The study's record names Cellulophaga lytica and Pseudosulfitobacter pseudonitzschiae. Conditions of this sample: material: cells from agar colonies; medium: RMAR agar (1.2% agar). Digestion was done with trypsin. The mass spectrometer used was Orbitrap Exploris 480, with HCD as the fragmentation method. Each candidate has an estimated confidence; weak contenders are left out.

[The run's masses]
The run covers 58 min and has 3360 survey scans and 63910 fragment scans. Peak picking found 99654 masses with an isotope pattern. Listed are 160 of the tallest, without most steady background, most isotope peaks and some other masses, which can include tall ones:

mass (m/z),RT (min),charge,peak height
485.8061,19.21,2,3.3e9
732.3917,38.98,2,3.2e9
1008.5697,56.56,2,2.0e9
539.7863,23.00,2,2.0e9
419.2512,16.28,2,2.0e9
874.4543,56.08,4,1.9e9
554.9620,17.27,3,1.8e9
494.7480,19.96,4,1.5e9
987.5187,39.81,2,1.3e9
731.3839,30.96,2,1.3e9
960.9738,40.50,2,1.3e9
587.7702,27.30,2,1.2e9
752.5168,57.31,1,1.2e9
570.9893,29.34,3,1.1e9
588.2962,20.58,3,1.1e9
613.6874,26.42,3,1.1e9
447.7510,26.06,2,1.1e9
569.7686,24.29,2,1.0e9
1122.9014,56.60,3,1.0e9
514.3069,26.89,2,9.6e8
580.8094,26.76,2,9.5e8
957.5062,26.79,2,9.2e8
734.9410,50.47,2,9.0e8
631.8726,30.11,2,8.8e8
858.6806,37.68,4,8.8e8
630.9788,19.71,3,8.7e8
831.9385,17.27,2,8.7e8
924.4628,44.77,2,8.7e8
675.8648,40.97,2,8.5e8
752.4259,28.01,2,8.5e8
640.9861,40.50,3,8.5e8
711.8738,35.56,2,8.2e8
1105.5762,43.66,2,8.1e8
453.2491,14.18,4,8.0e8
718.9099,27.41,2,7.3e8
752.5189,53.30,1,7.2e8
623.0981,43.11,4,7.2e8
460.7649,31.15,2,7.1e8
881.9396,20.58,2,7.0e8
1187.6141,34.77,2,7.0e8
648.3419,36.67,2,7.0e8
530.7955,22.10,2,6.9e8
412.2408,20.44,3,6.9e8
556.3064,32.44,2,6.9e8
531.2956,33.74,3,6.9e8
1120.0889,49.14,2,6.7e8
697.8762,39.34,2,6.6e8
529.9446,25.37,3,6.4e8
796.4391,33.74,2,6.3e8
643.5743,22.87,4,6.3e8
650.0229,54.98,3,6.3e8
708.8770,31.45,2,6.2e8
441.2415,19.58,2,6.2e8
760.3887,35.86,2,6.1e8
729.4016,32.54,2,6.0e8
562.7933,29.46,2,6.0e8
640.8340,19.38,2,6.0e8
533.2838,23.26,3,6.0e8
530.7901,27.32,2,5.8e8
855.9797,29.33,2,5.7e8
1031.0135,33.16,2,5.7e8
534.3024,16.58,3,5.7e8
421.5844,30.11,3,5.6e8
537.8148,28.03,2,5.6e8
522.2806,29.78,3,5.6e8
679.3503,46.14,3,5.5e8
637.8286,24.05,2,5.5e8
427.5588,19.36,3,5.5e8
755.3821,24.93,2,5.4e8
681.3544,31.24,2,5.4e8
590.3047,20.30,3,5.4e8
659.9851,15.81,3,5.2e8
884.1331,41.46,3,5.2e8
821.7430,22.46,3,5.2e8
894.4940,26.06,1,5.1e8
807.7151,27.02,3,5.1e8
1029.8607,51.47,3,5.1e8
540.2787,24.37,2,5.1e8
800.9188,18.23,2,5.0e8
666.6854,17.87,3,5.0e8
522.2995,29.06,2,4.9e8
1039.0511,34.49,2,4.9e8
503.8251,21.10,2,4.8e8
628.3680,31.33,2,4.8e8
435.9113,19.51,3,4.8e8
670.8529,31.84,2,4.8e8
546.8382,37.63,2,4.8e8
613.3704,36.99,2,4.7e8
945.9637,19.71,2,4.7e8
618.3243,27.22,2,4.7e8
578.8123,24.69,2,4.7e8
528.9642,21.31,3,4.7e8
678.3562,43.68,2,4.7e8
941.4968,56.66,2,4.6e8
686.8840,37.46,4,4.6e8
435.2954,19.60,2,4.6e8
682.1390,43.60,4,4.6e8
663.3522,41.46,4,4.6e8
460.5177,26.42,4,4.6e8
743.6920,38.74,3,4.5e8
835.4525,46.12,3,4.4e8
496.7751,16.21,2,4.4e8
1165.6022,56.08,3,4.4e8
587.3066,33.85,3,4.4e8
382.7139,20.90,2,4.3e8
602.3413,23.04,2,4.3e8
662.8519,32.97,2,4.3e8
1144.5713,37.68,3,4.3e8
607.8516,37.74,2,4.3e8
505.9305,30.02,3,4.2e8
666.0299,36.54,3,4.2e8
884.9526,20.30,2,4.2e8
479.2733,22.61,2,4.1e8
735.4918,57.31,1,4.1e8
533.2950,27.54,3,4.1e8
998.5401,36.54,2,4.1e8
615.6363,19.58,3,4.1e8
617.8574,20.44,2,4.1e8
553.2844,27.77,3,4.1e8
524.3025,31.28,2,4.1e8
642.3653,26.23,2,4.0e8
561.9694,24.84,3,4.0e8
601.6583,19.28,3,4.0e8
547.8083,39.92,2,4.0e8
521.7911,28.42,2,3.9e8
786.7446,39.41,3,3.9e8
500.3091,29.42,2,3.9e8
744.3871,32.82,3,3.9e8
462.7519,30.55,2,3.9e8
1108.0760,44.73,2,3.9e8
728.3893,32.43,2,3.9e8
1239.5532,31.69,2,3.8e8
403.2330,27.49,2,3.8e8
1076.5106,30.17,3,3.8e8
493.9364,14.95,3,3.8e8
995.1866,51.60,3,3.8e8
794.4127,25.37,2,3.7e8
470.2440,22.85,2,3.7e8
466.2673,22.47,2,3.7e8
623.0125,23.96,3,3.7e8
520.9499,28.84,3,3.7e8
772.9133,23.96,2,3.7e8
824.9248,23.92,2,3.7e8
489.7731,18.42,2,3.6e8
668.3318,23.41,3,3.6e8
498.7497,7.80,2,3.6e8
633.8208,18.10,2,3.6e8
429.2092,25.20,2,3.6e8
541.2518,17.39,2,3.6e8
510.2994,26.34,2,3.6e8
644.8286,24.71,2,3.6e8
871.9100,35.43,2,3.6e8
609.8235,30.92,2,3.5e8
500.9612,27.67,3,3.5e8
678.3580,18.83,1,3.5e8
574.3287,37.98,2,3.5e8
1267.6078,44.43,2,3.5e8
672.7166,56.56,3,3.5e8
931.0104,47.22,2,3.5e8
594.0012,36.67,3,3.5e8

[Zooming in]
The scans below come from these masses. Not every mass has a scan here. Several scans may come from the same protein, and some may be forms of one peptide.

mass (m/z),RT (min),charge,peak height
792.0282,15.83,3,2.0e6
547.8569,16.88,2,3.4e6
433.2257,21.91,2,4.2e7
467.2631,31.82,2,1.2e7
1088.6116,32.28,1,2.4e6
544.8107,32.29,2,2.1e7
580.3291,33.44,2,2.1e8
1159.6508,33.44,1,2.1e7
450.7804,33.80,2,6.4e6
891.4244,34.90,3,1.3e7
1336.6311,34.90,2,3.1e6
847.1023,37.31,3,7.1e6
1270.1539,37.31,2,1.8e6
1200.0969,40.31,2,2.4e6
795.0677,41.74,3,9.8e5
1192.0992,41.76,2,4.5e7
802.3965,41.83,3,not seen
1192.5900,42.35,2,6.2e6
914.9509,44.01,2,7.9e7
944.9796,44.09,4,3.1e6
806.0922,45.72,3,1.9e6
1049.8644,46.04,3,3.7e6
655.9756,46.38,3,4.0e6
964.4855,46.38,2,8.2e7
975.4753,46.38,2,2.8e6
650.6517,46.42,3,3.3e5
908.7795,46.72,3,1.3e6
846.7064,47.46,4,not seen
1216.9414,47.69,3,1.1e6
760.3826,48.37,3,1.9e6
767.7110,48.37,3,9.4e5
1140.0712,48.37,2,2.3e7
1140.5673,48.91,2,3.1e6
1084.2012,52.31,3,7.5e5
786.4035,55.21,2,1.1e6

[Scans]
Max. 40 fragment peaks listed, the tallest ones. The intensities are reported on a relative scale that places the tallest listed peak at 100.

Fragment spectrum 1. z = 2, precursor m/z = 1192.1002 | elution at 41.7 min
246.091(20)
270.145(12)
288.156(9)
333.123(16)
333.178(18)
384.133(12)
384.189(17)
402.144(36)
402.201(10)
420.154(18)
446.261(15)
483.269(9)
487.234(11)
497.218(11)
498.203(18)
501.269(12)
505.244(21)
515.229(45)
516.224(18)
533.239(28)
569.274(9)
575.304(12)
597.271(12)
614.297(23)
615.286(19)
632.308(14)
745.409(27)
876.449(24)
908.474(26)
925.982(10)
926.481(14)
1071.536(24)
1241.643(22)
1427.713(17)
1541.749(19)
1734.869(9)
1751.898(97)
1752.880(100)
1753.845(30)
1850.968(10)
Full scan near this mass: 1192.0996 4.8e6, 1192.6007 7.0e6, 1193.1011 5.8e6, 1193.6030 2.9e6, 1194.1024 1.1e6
Ions assigned:
ion	m/z
y3 +GEK	333.178
y4 +I	446.261
y5 +E	575.304
y7 +GL	745.409
y8 +Y	908.474
y9 +Y	1071.536
y11 +GL	1241.643
y13 +GE	1427.713
y14 +N	1541.749
y16 +PI	1751.898
y16++	876.449
y17 +V	1850.968
y17++	925.982
b2 +MN	246.091
b3 +S	333.123
b4 +S	420.154
b5 +I	533.239
b6 +V	632.308
y16-NH3	1734.869
b4-H2O	402.144
b5-H2O	515.229
b6-H2O	614.297
b6-NH3	615.286
a5	505.244
int. SSI-H2O	270.145
int. SSI	288.156
int. NSSI	402.201
y17++ isotope	926.481
Proposed sequence: MNSSIVPINGEGLYYGLEIGEK 0.99
From: RagB/SusD domain-containing protein (Celly_2490, F0RI26)

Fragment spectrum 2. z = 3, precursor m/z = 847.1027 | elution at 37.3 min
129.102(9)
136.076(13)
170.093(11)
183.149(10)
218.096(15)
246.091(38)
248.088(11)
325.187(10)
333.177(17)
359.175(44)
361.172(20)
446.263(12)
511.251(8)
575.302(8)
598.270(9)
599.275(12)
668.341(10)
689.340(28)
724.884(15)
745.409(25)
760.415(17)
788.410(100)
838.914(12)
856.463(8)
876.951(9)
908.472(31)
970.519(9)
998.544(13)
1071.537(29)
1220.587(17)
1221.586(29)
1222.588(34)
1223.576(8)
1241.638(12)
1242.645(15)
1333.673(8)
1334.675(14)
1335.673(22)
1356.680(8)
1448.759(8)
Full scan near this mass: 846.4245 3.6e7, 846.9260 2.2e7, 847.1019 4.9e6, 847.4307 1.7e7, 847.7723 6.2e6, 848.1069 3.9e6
Against scan 1, the neutral mass is about 156.10 Da heavier. The peaks in common include scan 1's y3, y4, y5, y7, y8, y9 and y11. Moved by the same mass: scan 1's b5 to 689.340 (b6 here), b6 to 788.410 (b7 here).
Ions assigned:
ion	m/z
y3 +GEK	333.177
y4 +I	446.263
y5 +E	575.302
y7 +GL	745.409
y8 +Y	908.472
y9 +Y	1071.537
y11 +GL	1241.638
b6	689.340
b7 +V	788.410
b9 +PI	998.544
y1-H2O	129.102
a7	760.415
int. PIN	325.187
int. PINGE	511.251
imm. Y	136.076
y11 isotope	1242.645
Proposed sequence: RMNSSIVPINGEGLYYGLEIGEK 0.90
From: RagB/SusD domain-containing protein (Celly_2490, F0RI26)

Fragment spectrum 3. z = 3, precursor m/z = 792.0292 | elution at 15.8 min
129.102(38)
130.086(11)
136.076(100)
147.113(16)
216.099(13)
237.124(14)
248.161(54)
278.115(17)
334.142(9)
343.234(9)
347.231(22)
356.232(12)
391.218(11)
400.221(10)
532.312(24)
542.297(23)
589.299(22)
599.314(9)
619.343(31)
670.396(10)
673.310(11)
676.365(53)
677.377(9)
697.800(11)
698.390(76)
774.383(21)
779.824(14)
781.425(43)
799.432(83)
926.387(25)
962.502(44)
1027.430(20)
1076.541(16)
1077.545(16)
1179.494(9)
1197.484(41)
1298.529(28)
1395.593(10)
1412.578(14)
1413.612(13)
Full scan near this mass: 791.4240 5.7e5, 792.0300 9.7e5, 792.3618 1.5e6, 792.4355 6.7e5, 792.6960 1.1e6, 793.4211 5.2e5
Ions assigned: no assignments
Proposed sequence: not identified

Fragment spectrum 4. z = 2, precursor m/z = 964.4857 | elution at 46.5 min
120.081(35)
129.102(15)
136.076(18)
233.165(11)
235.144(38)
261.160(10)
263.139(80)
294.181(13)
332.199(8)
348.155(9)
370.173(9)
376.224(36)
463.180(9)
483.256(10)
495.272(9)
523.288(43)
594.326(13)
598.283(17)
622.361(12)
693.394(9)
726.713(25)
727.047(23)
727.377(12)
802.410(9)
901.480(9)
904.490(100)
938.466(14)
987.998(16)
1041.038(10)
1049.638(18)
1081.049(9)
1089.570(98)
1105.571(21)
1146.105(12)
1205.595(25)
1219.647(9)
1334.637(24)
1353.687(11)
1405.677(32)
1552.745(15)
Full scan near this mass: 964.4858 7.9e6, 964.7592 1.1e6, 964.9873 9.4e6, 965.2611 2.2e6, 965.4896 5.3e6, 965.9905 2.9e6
Ions assigned:
ion	m/z
y2 +FK	294.181
y5 +VTQ	622.361
y6 +A	693.394
y8 +PN	904.490
y10 +DW	1205.595
y11 +E	1334.637
y13 +FA	1552.745
b2 +VY	263.139
b3 +L	376.224
b4 +F	523.288
b5 +A	594.326
b12	1405.677
y1-H2O	129.102
a2	235.144
int. LF-CO	233.165
int. LF	261.160
int. LFA	332.199
int. FAE	348.155
int. FAED	463.180
int. PNAVT	483.256
imm. F	120.081
imm. Y	136.076
Proposed sequence: VYLFAEDWPNAVTQFK 0.99
From: RagB/SusD domain-containing protein (Celly_2490, F0RI26)

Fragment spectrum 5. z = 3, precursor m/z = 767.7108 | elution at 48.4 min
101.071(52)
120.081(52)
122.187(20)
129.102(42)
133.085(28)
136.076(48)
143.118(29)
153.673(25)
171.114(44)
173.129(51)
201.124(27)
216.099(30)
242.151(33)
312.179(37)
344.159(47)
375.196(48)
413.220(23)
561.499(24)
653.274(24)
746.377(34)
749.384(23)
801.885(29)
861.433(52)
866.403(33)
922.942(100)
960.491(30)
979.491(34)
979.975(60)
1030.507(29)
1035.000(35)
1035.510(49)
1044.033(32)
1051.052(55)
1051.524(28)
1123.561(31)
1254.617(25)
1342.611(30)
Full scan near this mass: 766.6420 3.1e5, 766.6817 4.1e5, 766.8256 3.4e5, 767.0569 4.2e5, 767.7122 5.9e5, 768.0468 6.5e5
Ions assigned:
ion	m/z
y4	375.196
y7 +NFI	749.384
y13	1342.611
y15++ +FL	801.885
y16++ +E	866.403
y17++ +I	922.942
y18++ +I	979.491
b2 +TN	216.099
b3 +Q	344.159
y1-H2O	129.102
y19-NH3++	1035.000
imm. Q	101.071
imm. F	120.081
y19-NH3++ isotope	1035.510
Proposed sequence: TNQIIEFLAQADDANFIGNGK + a sodium ion in place of a proton (+21.982 Da) (site open) 0.40
From: RagB/SusD domain-containing protein (Celly_2490, F0RI26), if the peptide is right

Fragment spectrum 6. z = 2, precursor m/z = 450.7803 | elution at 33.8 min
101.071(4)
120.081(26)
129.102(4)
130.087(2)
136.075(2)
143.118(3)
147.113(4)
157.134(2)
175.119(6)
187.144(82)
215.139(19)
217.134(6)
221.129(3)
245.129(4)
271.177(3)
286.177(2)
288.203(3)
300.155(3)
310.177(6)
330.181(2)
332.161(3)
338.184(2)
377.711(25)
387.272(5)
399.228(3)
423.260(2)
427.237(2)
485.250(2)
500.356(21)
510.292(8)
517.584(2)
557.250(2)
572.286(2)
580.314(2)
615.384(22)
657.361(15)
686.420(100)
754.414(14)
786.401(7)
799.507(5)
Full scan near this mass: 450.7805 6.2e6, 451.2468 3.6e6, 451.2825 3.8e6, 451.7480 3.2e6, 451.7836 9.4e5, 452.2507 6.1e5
Ions assigned:
ion	m/z
y1 +R	175.119
y2 +L	288.203
y3 +V	387.272
y4 +L	500.356
y5 +D	615.384
y6 +A	686.420
y7 +L	799.507
b2 +TL	215.139
b3 +A	286.177
y2-NH3	271.177
a2	187.144
int. LAD	300.155
Proposed sequence: TLADLVLR 0.99
From: Imidazole glycerol phosphate synthase subunit HisF (hisF, F0RCA6)
Apparently also in the isolation window: FPFSIYK [z=2] - y1 147.113, b2 245.129, y2 310.177, y3 423.260, y4 510.292, y5 657.361, y6 754.414

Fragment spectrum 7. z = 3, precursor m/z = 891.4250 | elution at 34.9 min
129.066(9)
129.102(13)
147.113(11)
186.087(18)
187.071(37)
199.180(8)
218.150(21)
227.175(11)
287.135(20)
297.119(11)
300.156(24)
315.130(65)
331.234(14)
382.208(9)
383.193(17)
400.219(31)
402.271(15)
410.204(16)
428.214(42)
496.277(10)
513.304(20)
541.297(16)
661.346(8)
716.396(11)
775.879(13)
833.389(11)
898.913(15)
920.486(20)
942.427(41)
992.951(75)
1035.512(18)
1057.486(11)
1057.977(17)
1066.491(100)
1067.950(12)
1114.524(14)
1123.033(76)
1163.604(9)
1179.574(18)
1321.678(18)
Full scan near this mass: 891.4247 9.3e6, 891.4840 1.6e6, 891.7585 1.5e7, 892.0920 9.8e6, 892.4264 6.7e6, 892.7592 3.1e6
Ions assigned:
ion	m/z
y1 +K	147.113
y2 +A	218.150
y3 +L	331.234
y4 +A	402.271
y7 +ANE	716.396
y9 +GF	920.486
y10 +D	1035.512
y11 +K	1163.604
y13 +GT	1321.678
y13++	661.346
y15++ +ND	775.879
y16++ +D	833.389
y17++ +M	898.913
y18++ +S	942.427
y19++ +T	992.951
y20++ +F	1066.491
y21++ +L	1123.033
y22++ +I	1179.574
b2 +GA	129.066
b3 +G	186.087
b4 +E	315.130
b5 +I	428.214
b6 +L	541.297
y1-H2O	129.102
y5-H2O	513.304
y20-H2O++	1057.486
y20-NH3++	1057.977
y21-NH3++	1114.524
b4-H2O	297.119
b5-H2O	410.204
a4	287.135
a5	400.219
int. GE	187.071
int. IL-CO	199.180
int. IL	227.175
int. GEI	300.156
Proposed sequence: GAGEILFTSMDNDGTKDGFANEALAK 0.99
From: Imidazole glycerol phosphate synthase subunit HisF (hisF, F0RCA6)

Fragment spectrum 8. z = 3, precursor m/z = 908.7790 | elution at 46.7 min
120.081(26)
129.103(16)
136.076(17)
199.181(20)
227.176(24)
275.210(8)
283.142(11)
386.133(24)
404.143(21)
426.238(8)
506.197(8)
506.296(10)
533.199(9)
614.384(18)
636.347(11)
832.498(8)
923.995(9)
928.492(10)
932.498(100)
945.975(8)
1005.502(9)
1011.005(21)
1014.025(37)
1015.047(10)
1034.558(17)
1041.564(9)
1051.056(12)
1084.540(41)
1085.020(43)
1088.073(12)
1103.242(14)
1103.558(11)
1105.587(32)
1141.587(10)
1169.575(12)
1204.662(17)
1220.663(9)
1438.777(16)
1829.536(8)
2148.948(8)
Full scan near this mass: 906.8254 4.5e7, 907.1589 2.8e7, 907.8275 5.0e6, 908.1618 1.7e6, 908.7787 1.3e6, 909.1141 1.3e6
Ions assigned: no assignments
Proposed sequence: unknown

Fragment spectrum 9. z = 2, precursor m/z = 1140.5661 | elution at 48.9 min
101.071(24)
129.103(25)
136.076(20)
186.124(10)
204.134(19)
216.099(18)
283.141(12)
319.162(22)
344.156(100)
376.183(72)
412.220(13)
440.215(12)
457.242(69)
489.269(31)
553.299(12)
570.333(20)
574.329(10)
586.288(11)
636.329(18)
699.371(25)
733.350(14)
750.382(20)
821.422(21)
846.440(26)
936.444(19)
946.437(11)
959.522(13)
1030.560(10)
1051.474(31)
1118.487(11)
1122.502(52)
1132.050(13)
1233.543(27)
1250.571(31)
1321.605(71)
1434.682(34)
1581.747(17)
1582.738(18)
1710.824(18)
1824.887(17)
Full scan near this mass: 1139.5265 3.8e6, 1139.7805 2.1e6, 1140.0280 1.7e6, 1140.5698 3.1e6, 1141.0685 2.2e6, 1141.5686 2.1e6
Ions assigned:
ion	m/z
y2 +GK	204.134
y3 +N(+0.98)	319.162
y4 +G	376.183
y5 +I	489.269
y6 +F	636.329
y7 +N	750.382
y8 +A	821.422
y9 +D	936.444
y10 +D	1051.474
y11 +A	1122.502
y12 +Q	1250.571
y13 +A	1321.605
y14 +L	1434.682
y15 +F	1581.747
y16 +E	1710.824
b2 +TN	216.099
b3 +Q	344.156
b4 +I	457.242
b5 +I	570.333
b6 +E	699.371
b7 +F	846.440
b8 +L	959.522
b9 +A	1030.560
y1-H2O	129.103
y2-H2O	186.124
y7-NH3	733.350
y12-NH3	1233.543
b4-NH3	440.215
b5-NH3	553.299
p-NH3++	1132.050
imm. Q	101.071
y15 isotope	1582.738
Proposed sequence: TNQIIEFLAQADDANFIGN(+0.98)GK 0.99
From: RagB/SusD domain-containing protein (Celly_2490, F0RI26)

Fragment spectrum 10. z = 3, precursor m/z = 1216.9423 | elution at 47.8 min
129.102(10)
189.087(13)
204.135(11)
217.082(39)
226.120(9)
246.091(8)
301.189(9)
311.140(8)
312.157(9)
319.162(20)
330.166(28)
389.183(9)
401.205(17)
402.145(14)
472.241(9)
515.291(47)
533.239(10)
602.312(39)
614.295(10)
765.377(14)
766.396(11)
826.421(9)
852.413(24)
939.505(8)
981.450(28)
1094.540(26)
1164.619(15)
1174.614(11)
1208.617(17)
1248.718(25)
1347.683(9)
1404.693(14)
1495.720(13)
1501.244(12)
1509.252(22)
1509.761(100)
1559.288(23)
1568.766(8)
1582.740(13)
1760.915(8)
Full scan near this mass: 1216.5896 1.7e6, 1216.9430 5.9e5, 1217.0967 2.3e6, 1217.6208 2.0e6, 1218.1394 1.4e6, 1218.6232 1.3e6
Relative to scan 1, this peptide measures about 1265.62 Da heavier. Recurring here: scan 1's b2 and b5. Shifted by that mass, divided by the ion's charge: scan 1's y16++ to 1509.252 (y28++ here).
Ions assigned:
ion	m/z
y7	766.396
y28++	1509.252
b2 +MN	246.091
b5 +SSI	533.239
y1-H2O	129.102
b4-H2O	402.145
b6-H2O	614.295
Proposed sequence: MNSSIVPINGEGLYYGLEIGEKGGWAFGQSAYIK 0.60
From: RagB/SusD domain-containing protein (Celly_2490, F0RI26), if the peptide is right

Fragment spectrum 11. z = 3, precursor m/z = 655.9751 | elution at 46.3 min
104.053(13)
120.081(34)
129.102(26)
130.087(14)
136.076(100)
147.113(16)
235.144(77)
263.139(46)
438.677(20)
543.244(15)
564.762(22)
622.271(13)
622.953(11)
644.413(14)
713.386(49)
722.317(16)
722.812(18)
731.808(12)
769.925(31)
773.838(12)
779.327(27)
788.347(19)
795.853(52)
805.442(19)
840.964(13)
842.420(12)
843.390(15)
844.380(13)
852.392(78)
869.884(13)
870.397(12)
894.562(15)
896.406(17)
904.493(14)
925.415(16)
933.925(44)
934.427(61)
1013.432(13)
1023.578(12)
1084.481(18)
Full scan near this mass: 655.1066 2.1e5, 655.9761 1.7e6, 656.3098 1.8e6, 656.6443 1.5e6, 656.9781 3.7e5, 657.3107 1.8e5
Ions assigned:
ion	m/z
y1 +K	147.113
y8	904.493
y10++ +D(+37.95)W	622.271
y12++ +AE	722.317
y13++ +F	795.853
y14++ +L	852.392
y15++ +Y	933.925
y15+++	622.953
b2 +VY	263.139
y1-H2O	129.102
y1-NH3	130.087
y14-H2O++	843.390
y15-NH3++	925.415
a2	235.144
imm. F	120.081
imm. Y	136.076
y12++ isotope	722.812
y15++ isotope	934.427
Proposed sequence: VYLFAEDWPNAVTQFK plus a calcium ion in place of two protons (+37.947 Da), site not determined 0.40
From: RagB/SusD domain-containing protein (Celly_2490, F0RI26), if the peptide is right

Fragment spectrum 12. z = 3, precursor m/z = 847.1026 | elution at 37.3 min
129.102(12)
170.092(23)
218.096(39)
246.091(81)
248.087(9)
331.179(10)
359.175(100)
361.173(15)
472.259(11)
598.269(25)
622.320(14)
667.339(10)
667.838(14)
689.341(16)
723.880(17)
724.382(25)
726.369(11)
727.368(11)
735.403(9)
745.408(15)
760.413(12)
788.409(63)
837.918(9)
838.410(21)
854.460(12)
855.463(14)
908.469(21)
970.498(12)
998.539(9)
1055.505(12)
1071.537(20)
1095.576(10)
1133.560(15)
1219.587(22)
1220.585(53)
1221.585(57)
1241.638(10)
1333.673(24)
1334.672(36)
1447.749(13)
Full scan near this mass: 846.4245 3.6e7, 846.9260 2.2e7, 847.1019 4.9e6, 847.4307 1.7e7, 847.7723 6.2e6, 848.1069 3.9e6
The same precursor as scan 2 and at about the same time. Shared peaks include that scan's b6, b7, b9, y7, y8, y9 and y11.
Ions assigned:
ion	m/z
y7	745.408
y8 +Y	908.469
y9 +Y	1071.537
y11 +GL	1241.638
b6	689.341
b7 +V	788.409
b9 +PI	998.539
y1-H2O	129.102
b14-NH3++	726.369
a7	760.413
Proposed sequence: RMNSSIVPINGEGLYYGLEIGEK 0.90
From: RagB/SusD domain-containing protein (Celly_2490, F0RI26)
Apparently also in the isolation window: NMLISYDKKPMGFF [z=2] - b2 246.091, b3 359.175, b4 472.259, y5 598.269, y7 854.460, y10 1219.587

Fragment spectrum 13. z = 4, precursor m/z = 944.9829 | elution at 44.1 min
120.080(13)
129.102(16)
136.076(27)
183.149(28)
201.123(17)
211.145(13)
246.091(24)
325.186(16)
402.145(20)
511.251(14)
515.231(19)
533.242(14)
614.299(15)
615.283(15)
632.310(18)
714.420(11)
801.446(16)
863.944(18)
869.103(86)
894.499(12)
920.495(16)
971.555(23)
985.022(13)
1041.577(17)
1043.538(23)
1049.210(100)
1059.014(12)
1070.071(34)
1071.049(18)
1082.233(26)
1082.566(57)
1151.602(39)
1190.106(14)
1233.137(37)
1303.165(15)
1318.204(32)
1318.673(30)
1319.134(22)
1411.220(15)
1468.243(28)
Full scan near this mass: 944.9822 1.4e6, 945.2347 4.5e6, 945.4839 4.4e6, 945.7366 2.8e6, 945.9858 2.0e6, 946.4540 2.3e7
Against scan 1, the neutral mass is about 1393.72 Da heavier. Recurring here: scan 1's b2, b5 and b6.
Ions assigned:
ion	m/z
y9	1041.577
y17++	920.495
y18++ +E	985.022
y20++ +GL	1070.071
y21++ +Y	1151.602
y22++ +Y	1233.137
y26++	1411.220
y27++ +N	1468.243
y29+++ +PI	1049.210
y30+++ +V	1082.233
b2 +MN	246.091
b5 +SSI	533.242
b6 +V	632.310
y1-H2O	129.102
b4-H2O	402.145
b5-H2O	515.231
b6-H2O	614.299
b6-NH3	615.283
int. PI-CO	183.149
int. SI	201.123
int. PI	211.145
int. PIN	325.186
int. PINGE	511.251
imm. F	120.080
imm. Y	136.076
y30+++ isotope	1082.566
Proposed sequence: MNSSIVPINGEGLYYGLEIGEKGGWAFGQSAYIKK 0.90
From: RagB/SusD domain-containing protein (Celly_2490, F0RI26)

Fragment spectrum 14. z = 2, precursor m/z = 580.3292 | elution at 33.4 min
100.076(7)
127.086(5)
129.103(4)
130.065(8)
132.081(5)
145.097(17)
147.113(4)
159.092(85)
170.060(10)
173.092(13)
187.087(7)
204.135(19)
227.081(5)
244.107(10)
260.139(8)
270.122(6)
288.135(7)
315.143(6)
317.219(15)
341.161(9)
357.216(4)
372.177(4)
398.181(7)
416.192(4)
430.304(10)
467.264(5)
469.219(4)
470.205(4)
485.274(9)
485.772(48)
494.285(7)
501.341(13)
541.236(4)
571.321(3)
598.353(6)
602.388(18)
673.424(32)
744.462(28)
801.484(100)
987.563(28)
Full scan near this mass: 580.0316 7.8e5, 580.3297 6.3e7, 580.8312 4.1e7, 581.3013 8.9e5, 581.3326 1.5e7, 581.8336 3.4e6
Ions assigned:
ion	m/z
y1 +K	147.113
y2 +G	204.135
y3 +L	317.219
y4 +L	430.304
y5 +A	501.341
y6 +T	602.388
y7 +A	673.424
y8 +A	744.462
y9 +G	801.484
y10 +W	987.563
y10++	494.285
b2 +AT	173.092
b4 +WG	416.192
y1-H2O	129.103
y10-NH3++	485.772
b3-H2O	341.161
b4-H2O	398.181
b5-H2O	469.219
a2	145.097
p-H2O++	571.321
int. WG	244.107
int. TW-CO	260.139
int. TW-H2O	270.122
int. TW	288.135
int. WGA	315.143
int. ATAL	357.216
imm. W	159.092
Proposed sequence: ATWGAATALLGK 0.99
From: RagB/SusD domain-containing protein (Celly_2490, F0RI26)

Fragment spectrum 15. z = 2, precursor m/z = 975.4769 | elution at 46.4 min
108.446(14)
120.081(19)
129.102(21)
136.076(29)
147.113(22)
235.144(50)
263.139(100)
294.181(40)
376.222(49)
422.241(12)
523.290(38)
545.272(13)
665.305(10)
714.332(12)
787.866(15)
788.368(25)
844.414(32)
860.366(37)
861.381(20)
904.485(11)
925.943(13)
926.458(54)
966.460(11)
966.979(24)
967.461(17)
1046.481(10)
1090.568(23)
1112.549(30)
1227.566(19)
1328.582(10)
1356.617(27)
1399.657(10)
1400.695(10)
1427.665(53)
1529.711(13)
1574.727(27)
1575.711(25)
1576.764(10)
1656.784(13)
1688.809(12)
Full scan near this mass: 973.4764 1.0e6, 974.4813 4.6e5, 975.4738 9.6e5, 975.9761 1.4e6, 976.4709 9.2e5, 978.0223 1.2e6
Relative to scan 4, the neutral mass is about 21.98 Da heavier. Recurring here: scan 4's b2, b3, b4, y2 and y8. Moved by the same mass: scan 4's b12 to 1427.665, y11 to 1356.617, y13 to 1574.727.
Ions assigned:
ion	m/z
y1 +K	147.113
y2 +F	294.181
y3 +Q	422.241
y8	904.485
y9 +W	1090.568
y11 +E(+21.98)D	1356.617
y12++ +A	714.332
y13 +F	1574.727
y13++	787.866
y14++ +L	844.414
y15++ +Y	925.943
b2 +VY	263.139
b3 +L	376.222
b4 +F	523.290
b11	1328.582
b12 +V	1427.665
b14 +TQ	1656.784
y1-H2O	129.102
a2	235.144
a12	1399.657
p-H2O++	966.460
imm. F	120.081
imm. Y	136.076
y13++ isotope	788.368
Proposed sequence: VYLFAEDWPNAVTQFK plus a sodium ion in place of a proton (+21.982 Da), site not determined 0.90
From: RagB/SusD domain-containing protein (Celly_2490, F0RI26)

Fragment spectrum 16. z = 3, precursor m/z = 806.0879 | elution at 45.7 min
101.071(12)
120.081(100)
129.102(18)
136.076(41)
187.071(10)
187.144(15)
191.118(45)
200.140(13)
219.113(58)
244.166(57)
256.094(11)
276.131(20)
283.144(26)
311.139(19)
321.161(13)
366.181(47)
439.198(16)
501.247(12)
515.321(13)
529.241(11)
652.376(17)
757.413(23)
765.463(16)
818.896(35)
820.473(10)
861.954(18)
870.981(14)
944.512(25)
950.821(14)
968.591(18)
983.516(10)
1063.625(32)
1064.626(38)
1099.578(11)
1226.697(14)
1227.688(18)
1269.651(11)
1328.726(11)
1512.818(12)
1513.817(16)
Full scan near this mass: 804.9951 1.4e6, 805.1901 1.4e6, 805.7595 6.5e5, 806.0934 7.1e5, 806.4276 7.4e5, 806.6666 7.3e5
Ions assigned:
ion	m/z
y2 +PK	244.166
y5 +TGI	515.321
y6 +H	652.376
y7 +L	765.463
y11	1063.625
y12 +Y	1226.697
y15 +AN(+0.98)T	1513.817
y15++	757.413
y17++ +QV	870.981
y18++ +F	944.512
y20++ +FY	1099.578
b2 +AF	219.113
b3 +F	366.181
b4 +Y	529.241
y1-H2O	129.102
y17-H2O++	861.954
a2	191.118
int. AN(+0.98)	187.071
int. FY-CO	283.144
int. FY	311.139
int. YFQ	439.198
imm. Q	101.071
imm. F	120.081
imm. Y	136.076
y11 isotope	1064.626
Proposed sequence: AFFYFQVAN(+0.98)TYGGAILHTGIPK 0.75 / AFFYFQ(+0.98)VANTYGGAILHTGIPK 0.10
From: RagB/SusD domain-containing protein (Celly_2490, F0RI26)

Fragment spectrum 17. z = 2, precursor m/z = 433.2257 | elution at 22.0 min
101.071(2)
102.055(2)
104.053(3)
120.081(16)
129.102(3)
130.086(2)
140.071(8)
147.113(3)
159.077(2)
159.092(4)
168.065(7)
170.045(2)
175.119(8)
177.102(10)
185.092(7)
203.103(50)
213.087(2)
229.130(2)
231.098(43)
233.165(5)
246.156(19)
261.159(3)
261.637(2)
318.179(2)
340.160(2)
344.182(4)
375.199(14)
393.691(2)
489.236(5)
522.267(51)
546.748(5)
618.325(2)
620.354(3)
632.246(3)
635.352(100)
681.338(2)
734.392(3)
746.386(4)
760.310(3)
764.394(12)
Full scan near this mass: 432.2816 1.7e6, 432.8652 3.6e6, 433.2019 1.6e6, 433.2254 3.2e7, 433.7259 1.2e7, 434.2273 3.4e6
Ions assigned:
ion	m/z
y1 +K	147.113
y2 +N	261.159
y3 +N	375.199
y4 +F	522.267
y4++	261.637
y5 +L	635.352
y5++	318.179
y6 +E	764.394
b2 +TE	231.098
b3 +L	344.182
y1-H2O	129.102
y1-NH3	130.086
y5-NH3	618.325
y6-H2O	746.386
b2-H2O	213.087
a2	203.103
imm. E	102.055
imm. F	120.081
Proposed sequence: TELFNNK 0.75

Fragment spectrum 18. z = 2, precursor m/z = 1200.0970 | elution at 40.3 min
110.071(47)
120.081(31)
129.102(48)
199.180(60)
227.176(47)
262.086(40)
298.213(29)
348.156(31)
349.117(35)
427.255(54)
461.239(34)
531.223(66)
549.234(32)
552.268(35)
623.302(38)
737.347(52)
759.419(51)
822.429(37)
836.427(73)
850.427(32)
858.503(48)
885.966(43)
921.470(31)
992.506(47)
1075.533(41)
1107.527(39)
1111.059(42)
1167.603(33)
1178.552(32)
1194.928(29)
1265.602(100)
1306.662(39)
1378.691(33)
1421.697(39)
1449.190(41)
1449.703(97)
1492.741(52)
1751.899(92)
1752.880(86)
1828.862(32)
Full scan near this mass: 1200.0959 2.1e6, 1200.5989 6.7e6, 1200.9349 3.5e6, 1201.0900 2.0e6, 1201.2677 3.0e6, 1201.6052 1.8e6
Compared with scan 1, this peptide measures about 15.99 Da heavier. Recurring here: scan 1's y16. Moved by the same mass: that scan's b2 to 262.086, b3 to 349.117, b5 to 549.234.
Ions assigned:
ion	m/z
y16	1751.899
b2 +M(+15.99)N	262.086
b3 +S	349.117
b5 +SI	549.234
y1-H2O	129.102
y10-NH3	1167.603
b5-H2O	531.223
Proposed sequence: M(+15.99)NSSIVPINGEGLYYGLEIGEK 0.60
From: RagB/SusD domain-containing protein (Celly_2490, F0RI26), if the peptide is right

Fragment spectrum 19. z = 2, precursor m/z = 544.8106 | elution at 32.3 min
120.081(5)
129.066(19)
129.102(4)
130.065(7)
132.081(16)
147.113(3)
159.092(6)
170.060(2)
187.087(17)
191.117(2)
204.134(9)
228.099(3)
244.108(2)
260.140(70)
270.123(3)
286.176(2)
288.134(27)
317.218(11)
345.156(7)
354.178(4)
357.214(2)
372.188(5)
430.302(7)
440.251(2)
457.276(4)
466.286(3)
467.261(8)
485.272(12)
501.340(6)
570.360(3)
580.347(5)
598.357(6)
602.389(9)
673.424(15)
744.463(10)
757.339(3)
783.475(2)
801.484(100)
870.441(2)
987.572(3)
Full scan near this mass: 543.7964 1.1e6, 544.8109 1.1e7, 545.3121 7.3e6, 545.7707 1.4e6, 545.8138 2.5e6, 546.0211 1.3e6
Compared with scan 14, the neutral mass is about 71.04 Da lighter. The peaks in common include scan 14's y3, y4, y5, y6, y7, y8, y9 and y10. Shifted by that mass: scan 14's b4 to 345.156 (b3 here).
Ions assigned:
ion	m/z
y1 +K	147.113
y2 +G	204.134
y3 +L	317.218
y4 +L	430.302
y5 +A	501.340
y6 +T	602.389
y7 +A	673.424
y8 +A	744.463
y9 +G	801.484
y10 +W	987.572
b2 +TW	288.134
b3 +G	345.156
y1-H2O	129.102
y9-H2O	783.475
b2-H2O	270.123
a2	260.140
int. GA	129.066
int. WG	244.108
int. TAL	286.176
int. ATAL	357.214
imm. W	159.092
Proposed sequence: TWGAATALLGK 0.99
From: RagB/SusD domain-containing protein (Celly_2490, F0RI26)

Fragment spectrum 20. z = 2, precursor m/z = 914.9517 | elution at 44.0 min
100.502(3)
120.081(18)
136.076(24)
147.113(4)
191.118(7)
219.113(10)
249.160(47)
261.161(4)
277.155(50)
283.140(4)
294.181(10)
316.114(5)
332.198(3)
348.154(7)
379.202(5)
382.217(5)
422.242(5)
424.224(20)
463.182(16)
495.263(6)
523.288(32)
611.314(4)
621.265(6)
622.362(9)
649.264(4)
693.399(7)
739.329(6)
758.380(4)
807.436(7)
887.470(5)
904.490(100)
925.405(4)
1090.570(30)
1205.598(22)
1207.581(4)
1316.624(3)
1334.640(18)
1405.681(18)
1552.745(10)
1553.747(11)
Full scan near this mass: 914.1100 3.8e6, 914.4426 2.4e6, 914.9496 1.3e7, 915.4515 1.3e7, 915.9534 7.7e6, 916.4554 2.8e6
Compared with scan 4, the neutral mass is about 99.07 Da lighter. Shared peaks include that scan's y2, y5, y6, y8, y10, y11 and y13. Moved by the same mass: scan 4's b3 to 277.155 (b2 here), b4 to 424.224 (b3 here), b5 to 495.263 (b4 here).
Ions assigned:
ion	m/z
y1 +K	147.113
y2 +F	294.181
y3 +Q	422.242
y4 +T	523.288
y5 +V	622.362
y6 +A	693.399
y7 +N	807.436
y8 +P	904.490
y9 +W	1090.570
y10 +D	1205.598
y11 +E	1334.640
y12 +A	1405.681
y13 +F	1552.745
b2 +YL	277.155
b3 +F	424.224
b4 +A	495.263
b6 +ED	739.329
b7 +W	925.405
y8-NH3	887.470
y11-H2O	1316.624
a2	249.160
int. FA-CO	191.118
int. FA	219.113
int. LF	261.161
int. PNA	283.140
int. AED	316.114
int. LFA	332.198
int. FAE	348.154
int. FAED	463.182
int. PNAVTQ	611.314
imm. F	120.081
imm. Y	136.076
y13 isotope	1553.747
Proposed sequence: YLFAEDWPNAVTQFK 0.99
From: RagB/SusD domain-containing protein (Celly_2490, F0RI26)

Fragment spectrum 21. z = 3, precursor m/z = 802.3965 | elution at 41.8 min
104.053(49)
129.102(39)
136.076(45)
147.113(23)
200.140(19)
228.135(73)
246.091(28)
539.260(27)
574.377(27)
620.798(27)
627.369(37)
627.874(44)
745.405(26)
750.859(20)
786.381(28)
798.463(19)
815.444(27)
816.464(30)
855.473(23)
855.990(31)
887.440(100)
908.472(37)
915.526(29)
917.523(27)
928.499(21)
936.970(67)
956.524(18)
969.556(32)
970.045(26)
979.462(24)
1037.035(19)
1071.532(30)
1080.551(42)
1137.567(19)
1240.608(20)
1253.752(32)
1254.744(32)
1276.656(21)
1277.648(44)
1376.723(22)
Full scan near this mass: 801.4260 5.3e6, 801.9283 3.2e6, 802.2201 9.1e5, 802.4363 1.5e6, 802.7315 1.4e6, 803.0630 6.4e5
Ions assigned:
ion	m/z
y1 +K	147.113
y7	745.405
y8 +Y	908.472
y9 +Y	1071.532
y16++	887.440
y17++ +V	936.970
y19++ +SI	1037.035
y20++ +S	1080.551
y21++ +N	1137.567
b2 +MN	246.091
y1-H2O	129.102
imm. M	104.053
imm. Y	136.076
Proposed sequence: MNSSIVPINGEGLYYGLEIGEK, carrying a sodium ion in place of a proton (+21.982 Da) at an undetermined site 0.40
From: RagB/SusD domain-containing protein (Celly_2490, F0RI26), if the peptide is right

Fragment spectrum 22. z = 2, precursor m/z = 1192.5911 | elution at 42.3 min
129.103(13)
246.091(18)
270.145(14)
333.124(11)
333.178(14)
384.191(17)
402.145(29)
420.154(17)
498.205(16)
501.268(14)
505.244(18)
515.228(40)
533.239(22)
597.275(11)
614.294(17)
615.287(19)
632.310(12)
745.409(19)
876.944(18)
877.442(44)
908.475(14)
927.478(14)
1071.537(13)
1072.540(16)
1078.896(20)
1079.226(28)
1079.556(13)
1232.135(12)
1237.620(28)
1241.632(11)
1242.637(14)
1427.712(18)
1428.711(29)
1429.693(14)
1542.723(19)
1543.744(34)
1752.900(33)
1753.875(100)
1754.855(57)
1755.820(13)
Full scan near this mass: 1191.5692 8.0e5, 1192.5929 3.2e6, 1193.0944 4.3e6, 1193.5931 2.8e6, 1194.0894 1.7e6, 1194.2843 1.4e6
Compared with scan 1, the neutral mass is about 0.98 Da heavier. Recurring here: scan 1's b5, b6, y3, y7, y8, y9, y11 and y13. Moved by the same mass, divided by the ion's charge: that scan's y14 to 1542.723, y16++ to 876.944.
Ions assigned:
ion	m/z
y3 +GEK	333.178
y7	745.409
y8 +Y	908.475
y9 +Y	1071.537
y11 +GL	1241.632
y13 +GE	1427.712
y14 +N(+0.98)	1542.723
y16++ +PI	876.944
b2 +MN	246.091
b3 +S	333.124
b4 +S	420.154
b5 +I	533.239
b6 +V	632.310
y1-H2O	129.103
b4-H2O	402.145
b5-H2O	515.228
b6-H2O	614.294
b6-NH3	615.287
a5	505.244
y9 isotope	1072.540
y11 isotope	1242.637
y13 isotope	1428.711
Proposed sequence: MNSSIVPIN(+0.98)GEGLYYGLEIGEK 0.95
From: RagB/SusD domain-containing protein (Celly_2490, F0RI26)

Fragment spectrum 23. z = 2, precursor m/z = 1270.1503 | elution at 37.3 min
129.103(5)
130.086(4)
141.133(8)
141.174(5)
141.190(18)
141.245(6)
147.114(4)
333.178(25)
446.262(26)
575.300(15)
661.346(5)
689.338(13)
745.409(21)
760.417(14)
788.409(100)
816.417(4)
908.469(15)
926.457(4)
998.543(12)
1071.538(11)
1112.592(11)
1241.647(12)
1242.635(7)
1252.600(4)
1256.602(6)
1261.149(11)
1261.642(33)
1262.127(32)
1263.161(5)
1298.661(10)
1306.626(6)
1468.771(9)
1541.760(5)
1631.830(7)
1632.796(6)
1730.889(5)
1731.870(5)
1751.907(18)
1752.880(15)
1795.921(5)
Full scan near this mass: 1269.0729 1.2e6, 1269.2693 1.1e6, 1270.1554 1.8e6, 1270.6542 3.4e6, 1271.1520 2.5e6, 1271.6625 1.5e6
Same neutral mass as scan 12, in a different charge state and at about the same time. The peaks in common include scan 12's b6, b7, b9, y7, y8, y9 and y11.
Ions assigned:
ion	m/z
y1 +K	147.114
y3 +GE	333.178
y4 +I	446.262
y5 +E	575.300
y7 +GL	745.409
y8 +Y	908.469
y9 +Y	1071.538
y11 +GL	1241.647
y14 +NGE	1541.760
y16 +PI	1751.907
b6	689.338
b7 +V	788.409
b9 +PI	998.543
b10 +N	1112.592
b12 +GE	1298.661
b14 +GL	1468.771
b15 +Y	1631.830
b15++	816.417
b17++ +YG	926.457
y1-H2O	129.103
y1-NH3	130.086
a6	661.346
a7	760.417
p-H2O++	1261.149
p-NH3++	1261.642
Proposed sequence: RMNSSIVPINGEGLYYGLEIGEK 0.99
From: RagB/SusD domain-containing protein (Celly_2490, F0RI26)

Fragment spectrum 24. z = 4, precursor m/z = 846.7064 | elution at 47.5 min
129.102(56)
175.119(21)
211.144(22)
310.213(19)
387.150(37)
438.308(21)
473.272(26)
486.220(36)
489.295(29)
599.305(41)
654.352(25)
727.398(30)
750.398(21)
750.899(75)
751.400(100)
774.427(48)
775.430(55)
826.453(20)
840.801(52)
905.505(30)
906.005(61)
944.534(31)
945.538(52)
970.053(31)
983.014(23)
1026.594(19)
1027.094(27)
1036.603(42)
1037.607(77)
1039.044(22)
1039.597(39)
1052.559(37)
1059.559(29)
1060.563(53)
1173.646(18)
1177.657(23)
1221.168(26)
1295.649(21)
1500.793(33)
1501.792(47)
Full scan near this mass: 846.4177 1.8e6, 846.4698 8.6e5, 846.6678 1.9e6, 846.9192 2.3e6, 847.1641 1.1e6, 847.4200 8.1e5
Ions assigned: no assignments
Proposed sequence: not identified

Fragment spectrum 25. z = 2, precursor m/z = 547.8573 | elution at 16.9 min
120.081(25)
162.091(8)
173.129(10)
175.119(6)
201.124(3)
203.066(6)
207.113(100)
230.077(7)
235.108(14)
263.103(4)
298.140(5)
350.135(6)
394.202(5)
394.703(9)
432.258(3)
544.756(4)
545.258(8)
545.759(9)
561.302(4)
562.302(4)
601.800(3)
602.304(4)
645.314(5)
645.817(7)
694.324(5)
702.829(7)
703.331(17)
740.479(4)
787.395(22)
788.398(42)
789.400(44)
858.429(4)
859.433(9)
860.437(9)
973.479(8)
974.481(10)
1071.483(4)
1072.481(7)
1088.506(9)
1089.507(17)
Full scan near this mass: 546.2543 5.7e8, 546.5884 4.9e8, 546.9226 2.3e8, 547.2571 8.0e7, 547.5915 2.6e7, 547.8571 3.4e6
Ions assigned:
ion	m/z
y6	740.479
Proposed sequence: LAAVINRPIK 0.60
From: DUF7033 domain-containing protein (Celly_2127, F0REX3), if the peptide is right

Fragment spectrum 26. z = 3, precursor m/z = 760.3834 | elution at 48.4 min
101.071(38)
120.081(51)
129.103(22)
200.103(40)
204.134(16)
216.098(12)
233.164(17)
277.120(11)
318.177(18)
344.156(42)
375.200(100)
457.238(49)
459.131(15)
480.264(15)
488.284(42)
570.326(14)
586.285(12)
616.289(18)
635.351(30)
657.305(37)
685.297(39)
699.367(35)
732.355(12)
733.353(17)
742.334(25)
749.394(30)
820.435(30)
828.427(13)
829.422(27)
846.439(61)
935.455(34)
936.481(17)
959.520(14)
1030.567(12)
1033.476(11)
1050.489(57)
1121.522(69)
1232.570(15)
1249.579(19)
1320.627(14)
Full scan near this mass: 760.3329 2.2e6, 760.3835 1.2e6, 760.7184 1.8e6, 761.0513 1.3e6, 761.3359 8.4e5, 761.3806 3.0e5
Relative to scan 9, the neutral mass is about 0.99 Da lighter. Recurring here: scan 9's b3, b4, b5, b6, b7, b8, b9 and y2. Moved by the same mass: scan 9's y3 to 318.177, y4 to 375.200, y5 to 488.284, y6 to 635.351, y7 to 749.394.
Ions assigned:
ion	m/z
y2 +GK	204.134
y3 +N	318.177
y4 +G	375.200
y5 +I	488.284
y6 +F	635.351
y7 +N	749.394
y8 +A	820.435
y9 +D	935.455
y10 +D	1050.489
y11 +A	1121.522
y12 +Q	1249.579
y13 +A	1320.627
b2 +TN	216.098
b3 +Q	344.156
b4 +I	457.238
b5 +I	570.326
b6 +E	699.367
b7 +F	846.439
b8 +L	959.520
b9 +A	1030.567
y1-H2O	129.103
y12-H2O++	616.289
b7-H2O	828.427
int. AQ	200.103
int. EF	277.120
imm. Q	101.071
imm. F	120.081
Proposed sequence: TNQIIEFLAQADDANFIGNGK 0.99
From: RagB/SusD domain-containing protein (Celly_2490, F0RI26)

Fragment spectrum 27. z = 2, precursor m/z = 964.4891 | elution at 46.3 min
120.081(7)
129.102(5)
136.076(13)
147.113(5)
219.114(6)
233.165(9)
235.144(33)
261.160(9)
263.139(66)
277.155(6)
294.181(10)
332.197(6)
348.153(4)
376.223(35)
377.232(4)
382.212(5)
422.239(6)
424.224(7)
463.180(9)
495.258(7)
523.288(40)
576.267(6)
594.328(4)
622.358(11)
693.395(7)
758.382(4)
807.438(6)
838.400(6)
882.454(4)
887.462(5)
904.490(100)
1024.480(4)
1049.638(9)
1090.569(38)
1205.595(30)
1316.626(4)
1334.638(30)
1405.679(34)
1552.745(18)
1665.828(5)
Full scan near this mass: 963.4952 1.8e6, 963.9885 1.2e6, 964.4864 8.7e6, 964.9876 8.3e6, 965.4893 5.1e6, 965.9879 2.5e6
The same precursor as scan 4 and at about the same time. The peaks in common include that scan's b12, y2, y5, y6, y8, y10, y11 and y13.
Ions assigned:
ion	m/z
y1 +K	147.113
y2 +F	294.181
y3 +Q	422.239
y5 +VT	622.358
y6 +A	693.395
y7 +N	807.438
y8 +P	904.490
y9 +W	1090.569
y10 +D	1205.595
y11 +E	1334.638
y13 +FA	1552.745
y14 +L	1665.828
b2 +VY	263.139
b3 +L	376.223
b4 +F	523.288
b5 +A	594.328
b7 +ED	838.400
b8 +W	1024.480
b12	1405.679
y1-H2O	129.102
y2-NH3	277.155
y8-NH3	887.462
y11-H2O	1316.626
a2	235.144
int. FA	219.114
int. LF-CO	233.165
int. LF	261.160
int. LFA	332.197
int. FAE	348.153
int. YLF	424.224
int. FAED	463.180
int. YLFA	495.258
imm. F	120.081
imm. Y	136.076
Proposed sequence: VYLFAEDWPNAVTQFK 0.99
From: RagB/SusD domain-containing protein (Celly_2490, F0RI26)

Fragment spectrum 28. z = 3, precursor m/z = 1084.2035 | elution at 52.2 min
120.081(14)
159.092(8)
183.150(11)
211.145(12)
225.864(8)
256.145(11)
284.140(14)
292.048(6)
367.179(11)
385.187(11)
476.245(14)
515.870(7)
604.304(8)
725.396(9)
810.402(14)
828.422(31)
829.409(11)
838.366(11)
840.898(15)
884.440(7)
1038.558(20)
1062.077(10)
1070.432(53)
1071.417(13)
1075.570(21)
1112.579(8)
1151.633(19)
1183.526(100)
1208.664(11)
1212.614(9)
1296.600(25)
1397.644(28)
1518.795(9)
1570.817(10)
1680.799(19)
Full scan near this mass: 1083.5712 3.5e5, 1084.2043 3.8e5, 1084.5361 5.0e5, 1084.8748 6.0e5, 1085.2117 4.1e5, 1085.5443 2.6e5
Ions assigned: no assignments
Proposed sequence: none found

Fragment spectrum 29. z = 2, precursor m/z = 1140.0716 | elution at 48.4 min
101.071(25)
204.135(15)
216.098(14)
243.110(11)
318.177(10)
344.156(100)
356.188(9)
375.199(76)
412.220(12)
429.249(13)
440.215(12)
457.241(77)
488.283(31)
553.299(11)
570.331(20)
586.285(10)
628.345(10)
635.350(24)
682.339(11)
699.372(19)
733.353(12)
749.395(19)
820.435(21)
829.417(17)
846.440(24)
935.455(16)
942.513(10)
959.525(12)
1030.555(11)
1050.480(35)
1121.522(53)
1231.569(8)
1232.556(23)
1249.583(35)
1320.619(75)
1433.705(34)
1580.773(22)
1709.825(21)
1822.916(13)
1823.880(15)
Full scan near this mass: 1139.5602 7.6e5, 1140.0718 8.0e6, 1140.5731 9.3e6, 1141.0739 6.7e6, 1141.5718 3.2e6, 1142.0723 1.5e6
The same neutral mass as scan 26, in a different charge state and at about the same time. Recurring here: scan 26's y6, y7, y8, y9, y10, y11, y12 and y13.
Ions assigned:
ion	m/z
y2 +GK	204.135
y3 +N	318.177
y4 +G	375.199
y5 +I	488.283
y6 +F	635.350
y7 +N	749.395
y8 +A	820.435
y9 +D	935.455
y10 +D	1050.480
y11 +A	1121.522
y12 +Q	1249.583
y13 +A	1320.619
y14 +L	1433.705
y15 +F	1580.773
y16 +E	1709.825
y17 +I	1822.916
b2 +TN	216.098
b3 +Q	344.156
b4 +I	457.241
b5 +I	570.331
b6 +E	699.372
b7 +F	846.440
b8 +L	959.525
b9 +A	1030.555
y12-H2O	1231.569
y12-NH3	1232.556
b4-NH3	440.215
b5-NH3	553.299
b6-NH3	682.339
b7-NH3	829.417
a4	429.249
int. NQ	243.110
imm. Q	101.071
Proposed sequence: TNQIIEFLAQADDANFIGNGK 0.99
From: RagB/SusD domain-containing protein (Celly_2490, F0RI26)

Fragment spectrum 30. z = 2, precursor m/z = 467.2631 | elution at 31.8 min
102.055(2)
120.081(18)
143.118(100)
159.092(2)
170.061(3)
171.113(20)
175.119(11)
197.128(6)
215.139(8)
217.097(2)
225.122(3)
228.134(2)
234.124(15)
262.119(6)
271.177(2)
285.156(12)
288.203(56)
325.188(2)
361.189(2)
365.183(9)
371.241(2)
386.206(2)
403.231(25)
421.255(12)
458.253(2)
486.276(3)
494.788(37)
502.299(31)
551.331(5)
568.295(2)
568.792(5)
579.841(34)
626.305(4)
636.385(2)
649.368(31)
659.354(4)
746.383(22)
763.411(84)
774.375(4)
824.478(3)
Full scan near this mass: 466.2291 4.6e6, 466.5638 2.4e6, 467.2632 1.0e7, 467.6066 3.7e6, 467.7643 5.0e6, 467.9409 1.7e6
Ions assigned:
ion	m/z
y1 +R	175.119
y2 +L	288.203
y3 +D	403.231
y4 +V	502.299
y5 +F	649.368
y5++	325.188
y6 +N	763.411
b2 +GI	171.113
b3 +N	285.156
y2-NH3	271.177
y3-NH3	386.206
y6-NH3	746.383
a2	143.118
p-H2O++	458.253
int. IN	228.134
int. NF-CO	234.124
int. NF	262.119
int. NFV	361.189
imm. F	120.081
Proposed sequence: GINFVDLR 0.99
From: Imidazole glycerol phosphate synthase subunit HisF (hisF, F0RCA6)

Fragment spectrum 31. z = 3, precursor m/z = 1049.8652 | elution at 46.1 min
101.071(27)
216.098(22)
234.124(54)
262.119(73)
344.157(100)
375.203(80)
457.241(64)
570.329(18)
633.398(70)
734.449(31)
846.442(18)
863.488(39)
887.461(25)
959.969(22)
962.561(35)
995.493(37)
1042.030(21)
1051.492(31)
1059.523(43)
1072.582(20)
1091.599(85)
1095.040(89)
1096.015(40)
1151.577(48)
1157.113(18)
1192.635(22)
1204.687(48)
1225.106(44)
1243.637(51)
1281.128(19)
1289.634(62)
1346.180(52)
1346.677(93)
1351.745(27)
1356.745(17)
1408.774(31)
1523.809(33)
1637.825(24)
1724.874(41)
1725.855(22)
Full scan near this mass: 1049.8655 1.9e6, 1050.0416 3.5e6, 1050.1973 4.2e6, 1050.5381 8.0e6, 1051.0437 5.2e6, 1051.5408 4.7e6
Compared with scan 29, the neutral mass is about 868.45 Da heavier. Shared peaks include that scan's b2, b3, b4, b5 and b7. Shifted by that mass: scan 29's y2 to 1072.582 (y10 here), y4 to 1243.637 (y12 here), y5 to 1356.745 (y13 here).
Ions assigned:
ion	m/z
y8	887.461
y10 +GK	1072.582
y12 +GN	1243.637
y13 +I	1356.745
y18++	959.969
y19++ +A	995.493
y20++ +Q	1059.523
y21++ +A	1095.040
y22++ +L	1151.577
y23++ +F	1225.106
y24++ +E	1289.634
y25++ +I	1346.180
b2 +TN	216.098
b3 +Q	344.157
b4 +I	457.241
b5 +I	570.329
b7 +EF	846.442
y24-NH3++	1281.128
int. NF-CO	234.124
int. NF	262.119
int. NFI	375.203
imm. Q	101.071
y25++ isotope	1346.677
Proposed sequence: TNQIIEFLAQADDANFIGNGKAEIEAQAR 0.99
From: RagB/SusD domain-containing protein (Celly_2490, F0RI26)

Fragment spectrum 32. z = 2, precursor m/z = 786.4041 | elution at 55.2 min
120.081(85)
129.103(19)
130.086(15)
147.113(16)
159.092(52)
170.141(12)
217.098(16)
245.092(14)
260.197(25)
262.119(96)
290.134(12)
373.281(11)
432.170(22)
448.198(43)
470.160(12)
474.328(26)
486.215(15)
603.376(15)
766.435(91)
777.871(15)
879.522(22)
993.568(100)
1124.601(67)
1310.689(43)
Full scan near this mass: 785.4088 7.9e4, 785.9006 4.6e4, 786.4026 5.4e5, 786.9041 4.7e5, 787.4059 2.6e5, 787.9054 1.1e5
Ions assigned:
ion	m/z
y1 +K	147.113
y2 +L	260.197
y3 +I	373.281
y4 +T	474.328
y5 +E	603.376
y6 +Y	766.435
y7 +I	879.522
y8 +N	993.568
y9 +M	1124.601
y10 +W	1310.689
b2 +FN	262.119
b3 +W	448.198
y1-H2O	129.103
y1-NH3	130.086
b2-NH3	245.092
int. NWM	432.170
imm. F	120.081
imm. W	159.092
Proposed sequence: FNWMNIYETILK 0.99
From: DUF7033 domain-containing protein (Celly_2127, F0REX3)

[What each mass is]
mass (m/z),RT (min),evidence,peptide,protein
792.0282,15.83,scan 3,no label,-
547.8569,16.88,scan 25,LAAVINRPIK (uncertain),"DUF7033 domain-containing protein (F0REX3), if the peptide is right"
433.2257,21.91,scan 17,TELFNNK (uncertain),-
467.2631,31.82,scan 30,GINFVDLR,hisF
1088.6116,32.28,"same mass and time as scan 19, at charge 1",TWGAATALLGK,RagB/SusD domain-containing protein (F0RI26)
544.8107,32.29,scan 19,TWGAATALLGK,RagB/SusD domain-containing protein (F0RI26)
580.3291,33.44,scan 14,ATWGAATALLGK,RagB/SusD domain-containing protein (F0RI26)
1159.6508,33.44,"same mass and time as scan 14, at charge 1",ATWGAATALLGK,RagB/SusD domain-containing protein (F0RI26)
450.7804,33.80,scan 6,TLADLVLR,hisF
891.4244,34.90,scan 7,GAGEILFTSMDNDGTKDGFANEALAK,hisF
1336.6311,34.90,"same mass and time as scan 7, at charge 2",GAGEILFTSMDNDGTKDGFANEALAK,hisF
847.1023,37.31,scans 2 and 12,RMNSSIVPINGEGLYYGLEIGEK,RagB/SusD domain-containing protein (F0RI26)
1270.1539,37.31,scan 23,RMNSSIVPINGEGLYYGLEIGEK,RagB/SusD domain-containing protein (F0RI26)
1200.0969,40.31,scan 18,M(+15.99)NSSIVPINGEGLYYGLEIGEK (uncertain),"RagB/SusD domain-containing protein (F0RI26), if the peptide is right"
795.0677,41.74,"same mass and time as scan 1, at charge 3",MNSSIVPINGEGLYYGLEIGEK,RagB/SusD domain-containing protein (F0RI26)
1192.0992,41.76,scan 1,MNSSIVPINGEGLYYGLEIGEK,RagB/SusD domain-containing protein (F0RI26)
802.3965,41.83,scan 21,MNSSIVPINGEGLYYGLEIGEK with a sodium ion in place of a proton (+21.982 Da); the site is not settled (only a guess),"RagB/SusD domain-containing protein (F0RI26), if the peptide is right"
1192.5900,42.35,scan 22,MNSSIVPIN(+0.98)GEGLYYGLEIGEK,RagB/SusD domain-containing protein (F0RI26)
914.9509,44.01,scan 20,YLFAEDWPNAVTQFK,RagB/SusD domain-containing protein (F0RI26)
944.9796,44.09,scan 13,MNSSIVPINGEGLYYGLEIGEKGGWAFGQSAYIKK,RagB/SusD domain-containing protein (F0RI26)
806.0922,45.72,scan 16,AFFYFQVAN(+0.98)TYGGAILHTGIPK (site uncertain),RagB/SusD domain-containing protein (F0RI26)
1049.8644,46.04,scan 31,TNQIIEFLAQADDANFIGNGKAEIEAQAR,RagB/SusD domain-containing protein (F0RI26)
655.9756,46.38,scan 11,VYLFAEDWPNAVTQFK with a calcium ion in place of two protons (+37.947 Da); the site is not settled (only a guess),"RagB/SusD domain-containing protein (F0RI26), if the peptide is right"
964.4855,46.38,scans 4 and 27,VYLFAEDWPNAVTQFK,RagB/SusD domain-containing protein (F0RI26)
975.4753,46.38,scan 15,VYLFAEDWPNAVTQFK + a sodium ion in place of a proton (+21.982 Da) (site open),RagB/SusD domain-containing protein (F0RI26)
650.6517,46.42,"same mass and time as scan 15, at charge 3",VYLFAEDWPNAVTQFK with a sodium ion in place of a proton (+21.982 Da) (unlocalised),RagB/SusD domain-containing protein (F0RI26)
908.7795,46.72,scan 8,no label,-
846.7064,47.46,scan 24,no label,-
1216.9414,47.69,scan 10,MNSSIVPINGEGLYYGLEIGEKGGWAFGQSAYIK (uncertain),"RagB/SusD domain-containing protein (F0RI26), if the peptide is right"
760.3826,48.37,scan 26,TNQIIEFLAQADDANFIGNGK,RagB/SusD domain-containing protein (F0RI26)
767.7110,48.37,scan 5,"TNQIIEFLAQADDANFIGNGK plus a sodium ion in place of a proton (+21.982 Da), site not determined (only a guess)","RagB/SusD domain-containing protein (F0RI26), if the peptide is right"
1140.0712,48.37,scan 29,TNQIIEFLAQADDANFIGNGK,RagB/SusD domain-containing protein (F0RI26)
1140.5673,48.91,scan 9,TNQIIEFLAQADDANFIGN(+0.98)GK,RagB/SusD domain-containing protein (F0RI26)
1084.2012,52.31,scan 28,no label,-
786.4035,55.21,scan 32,FNWMNIYETILK,DUF7033 domain-containing protein (F0REX3)

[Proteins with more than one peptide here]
- Scans 1, 2, 4, 9, 12, 13, 14, 15, 16, 19, 20, 22, 23, 26, 27, 29 and 31: 10 peptides of RagB/SusD domain-containing protein (Celly_2490, F0RI26). These scans cover residues 116-144, 148-169, 212-239 and 345-380 of its 576 residues. Scans 5, 10, 11, 18 and 21 may belong here too.
- Scans 6, 7 and 30: 3 peptides of Imidazole glycerol phosphate synthase subunit HisF (hisF, F0RCA6). These scans cover residues 20-27, 61-68 and 164-189 of its 251 residues.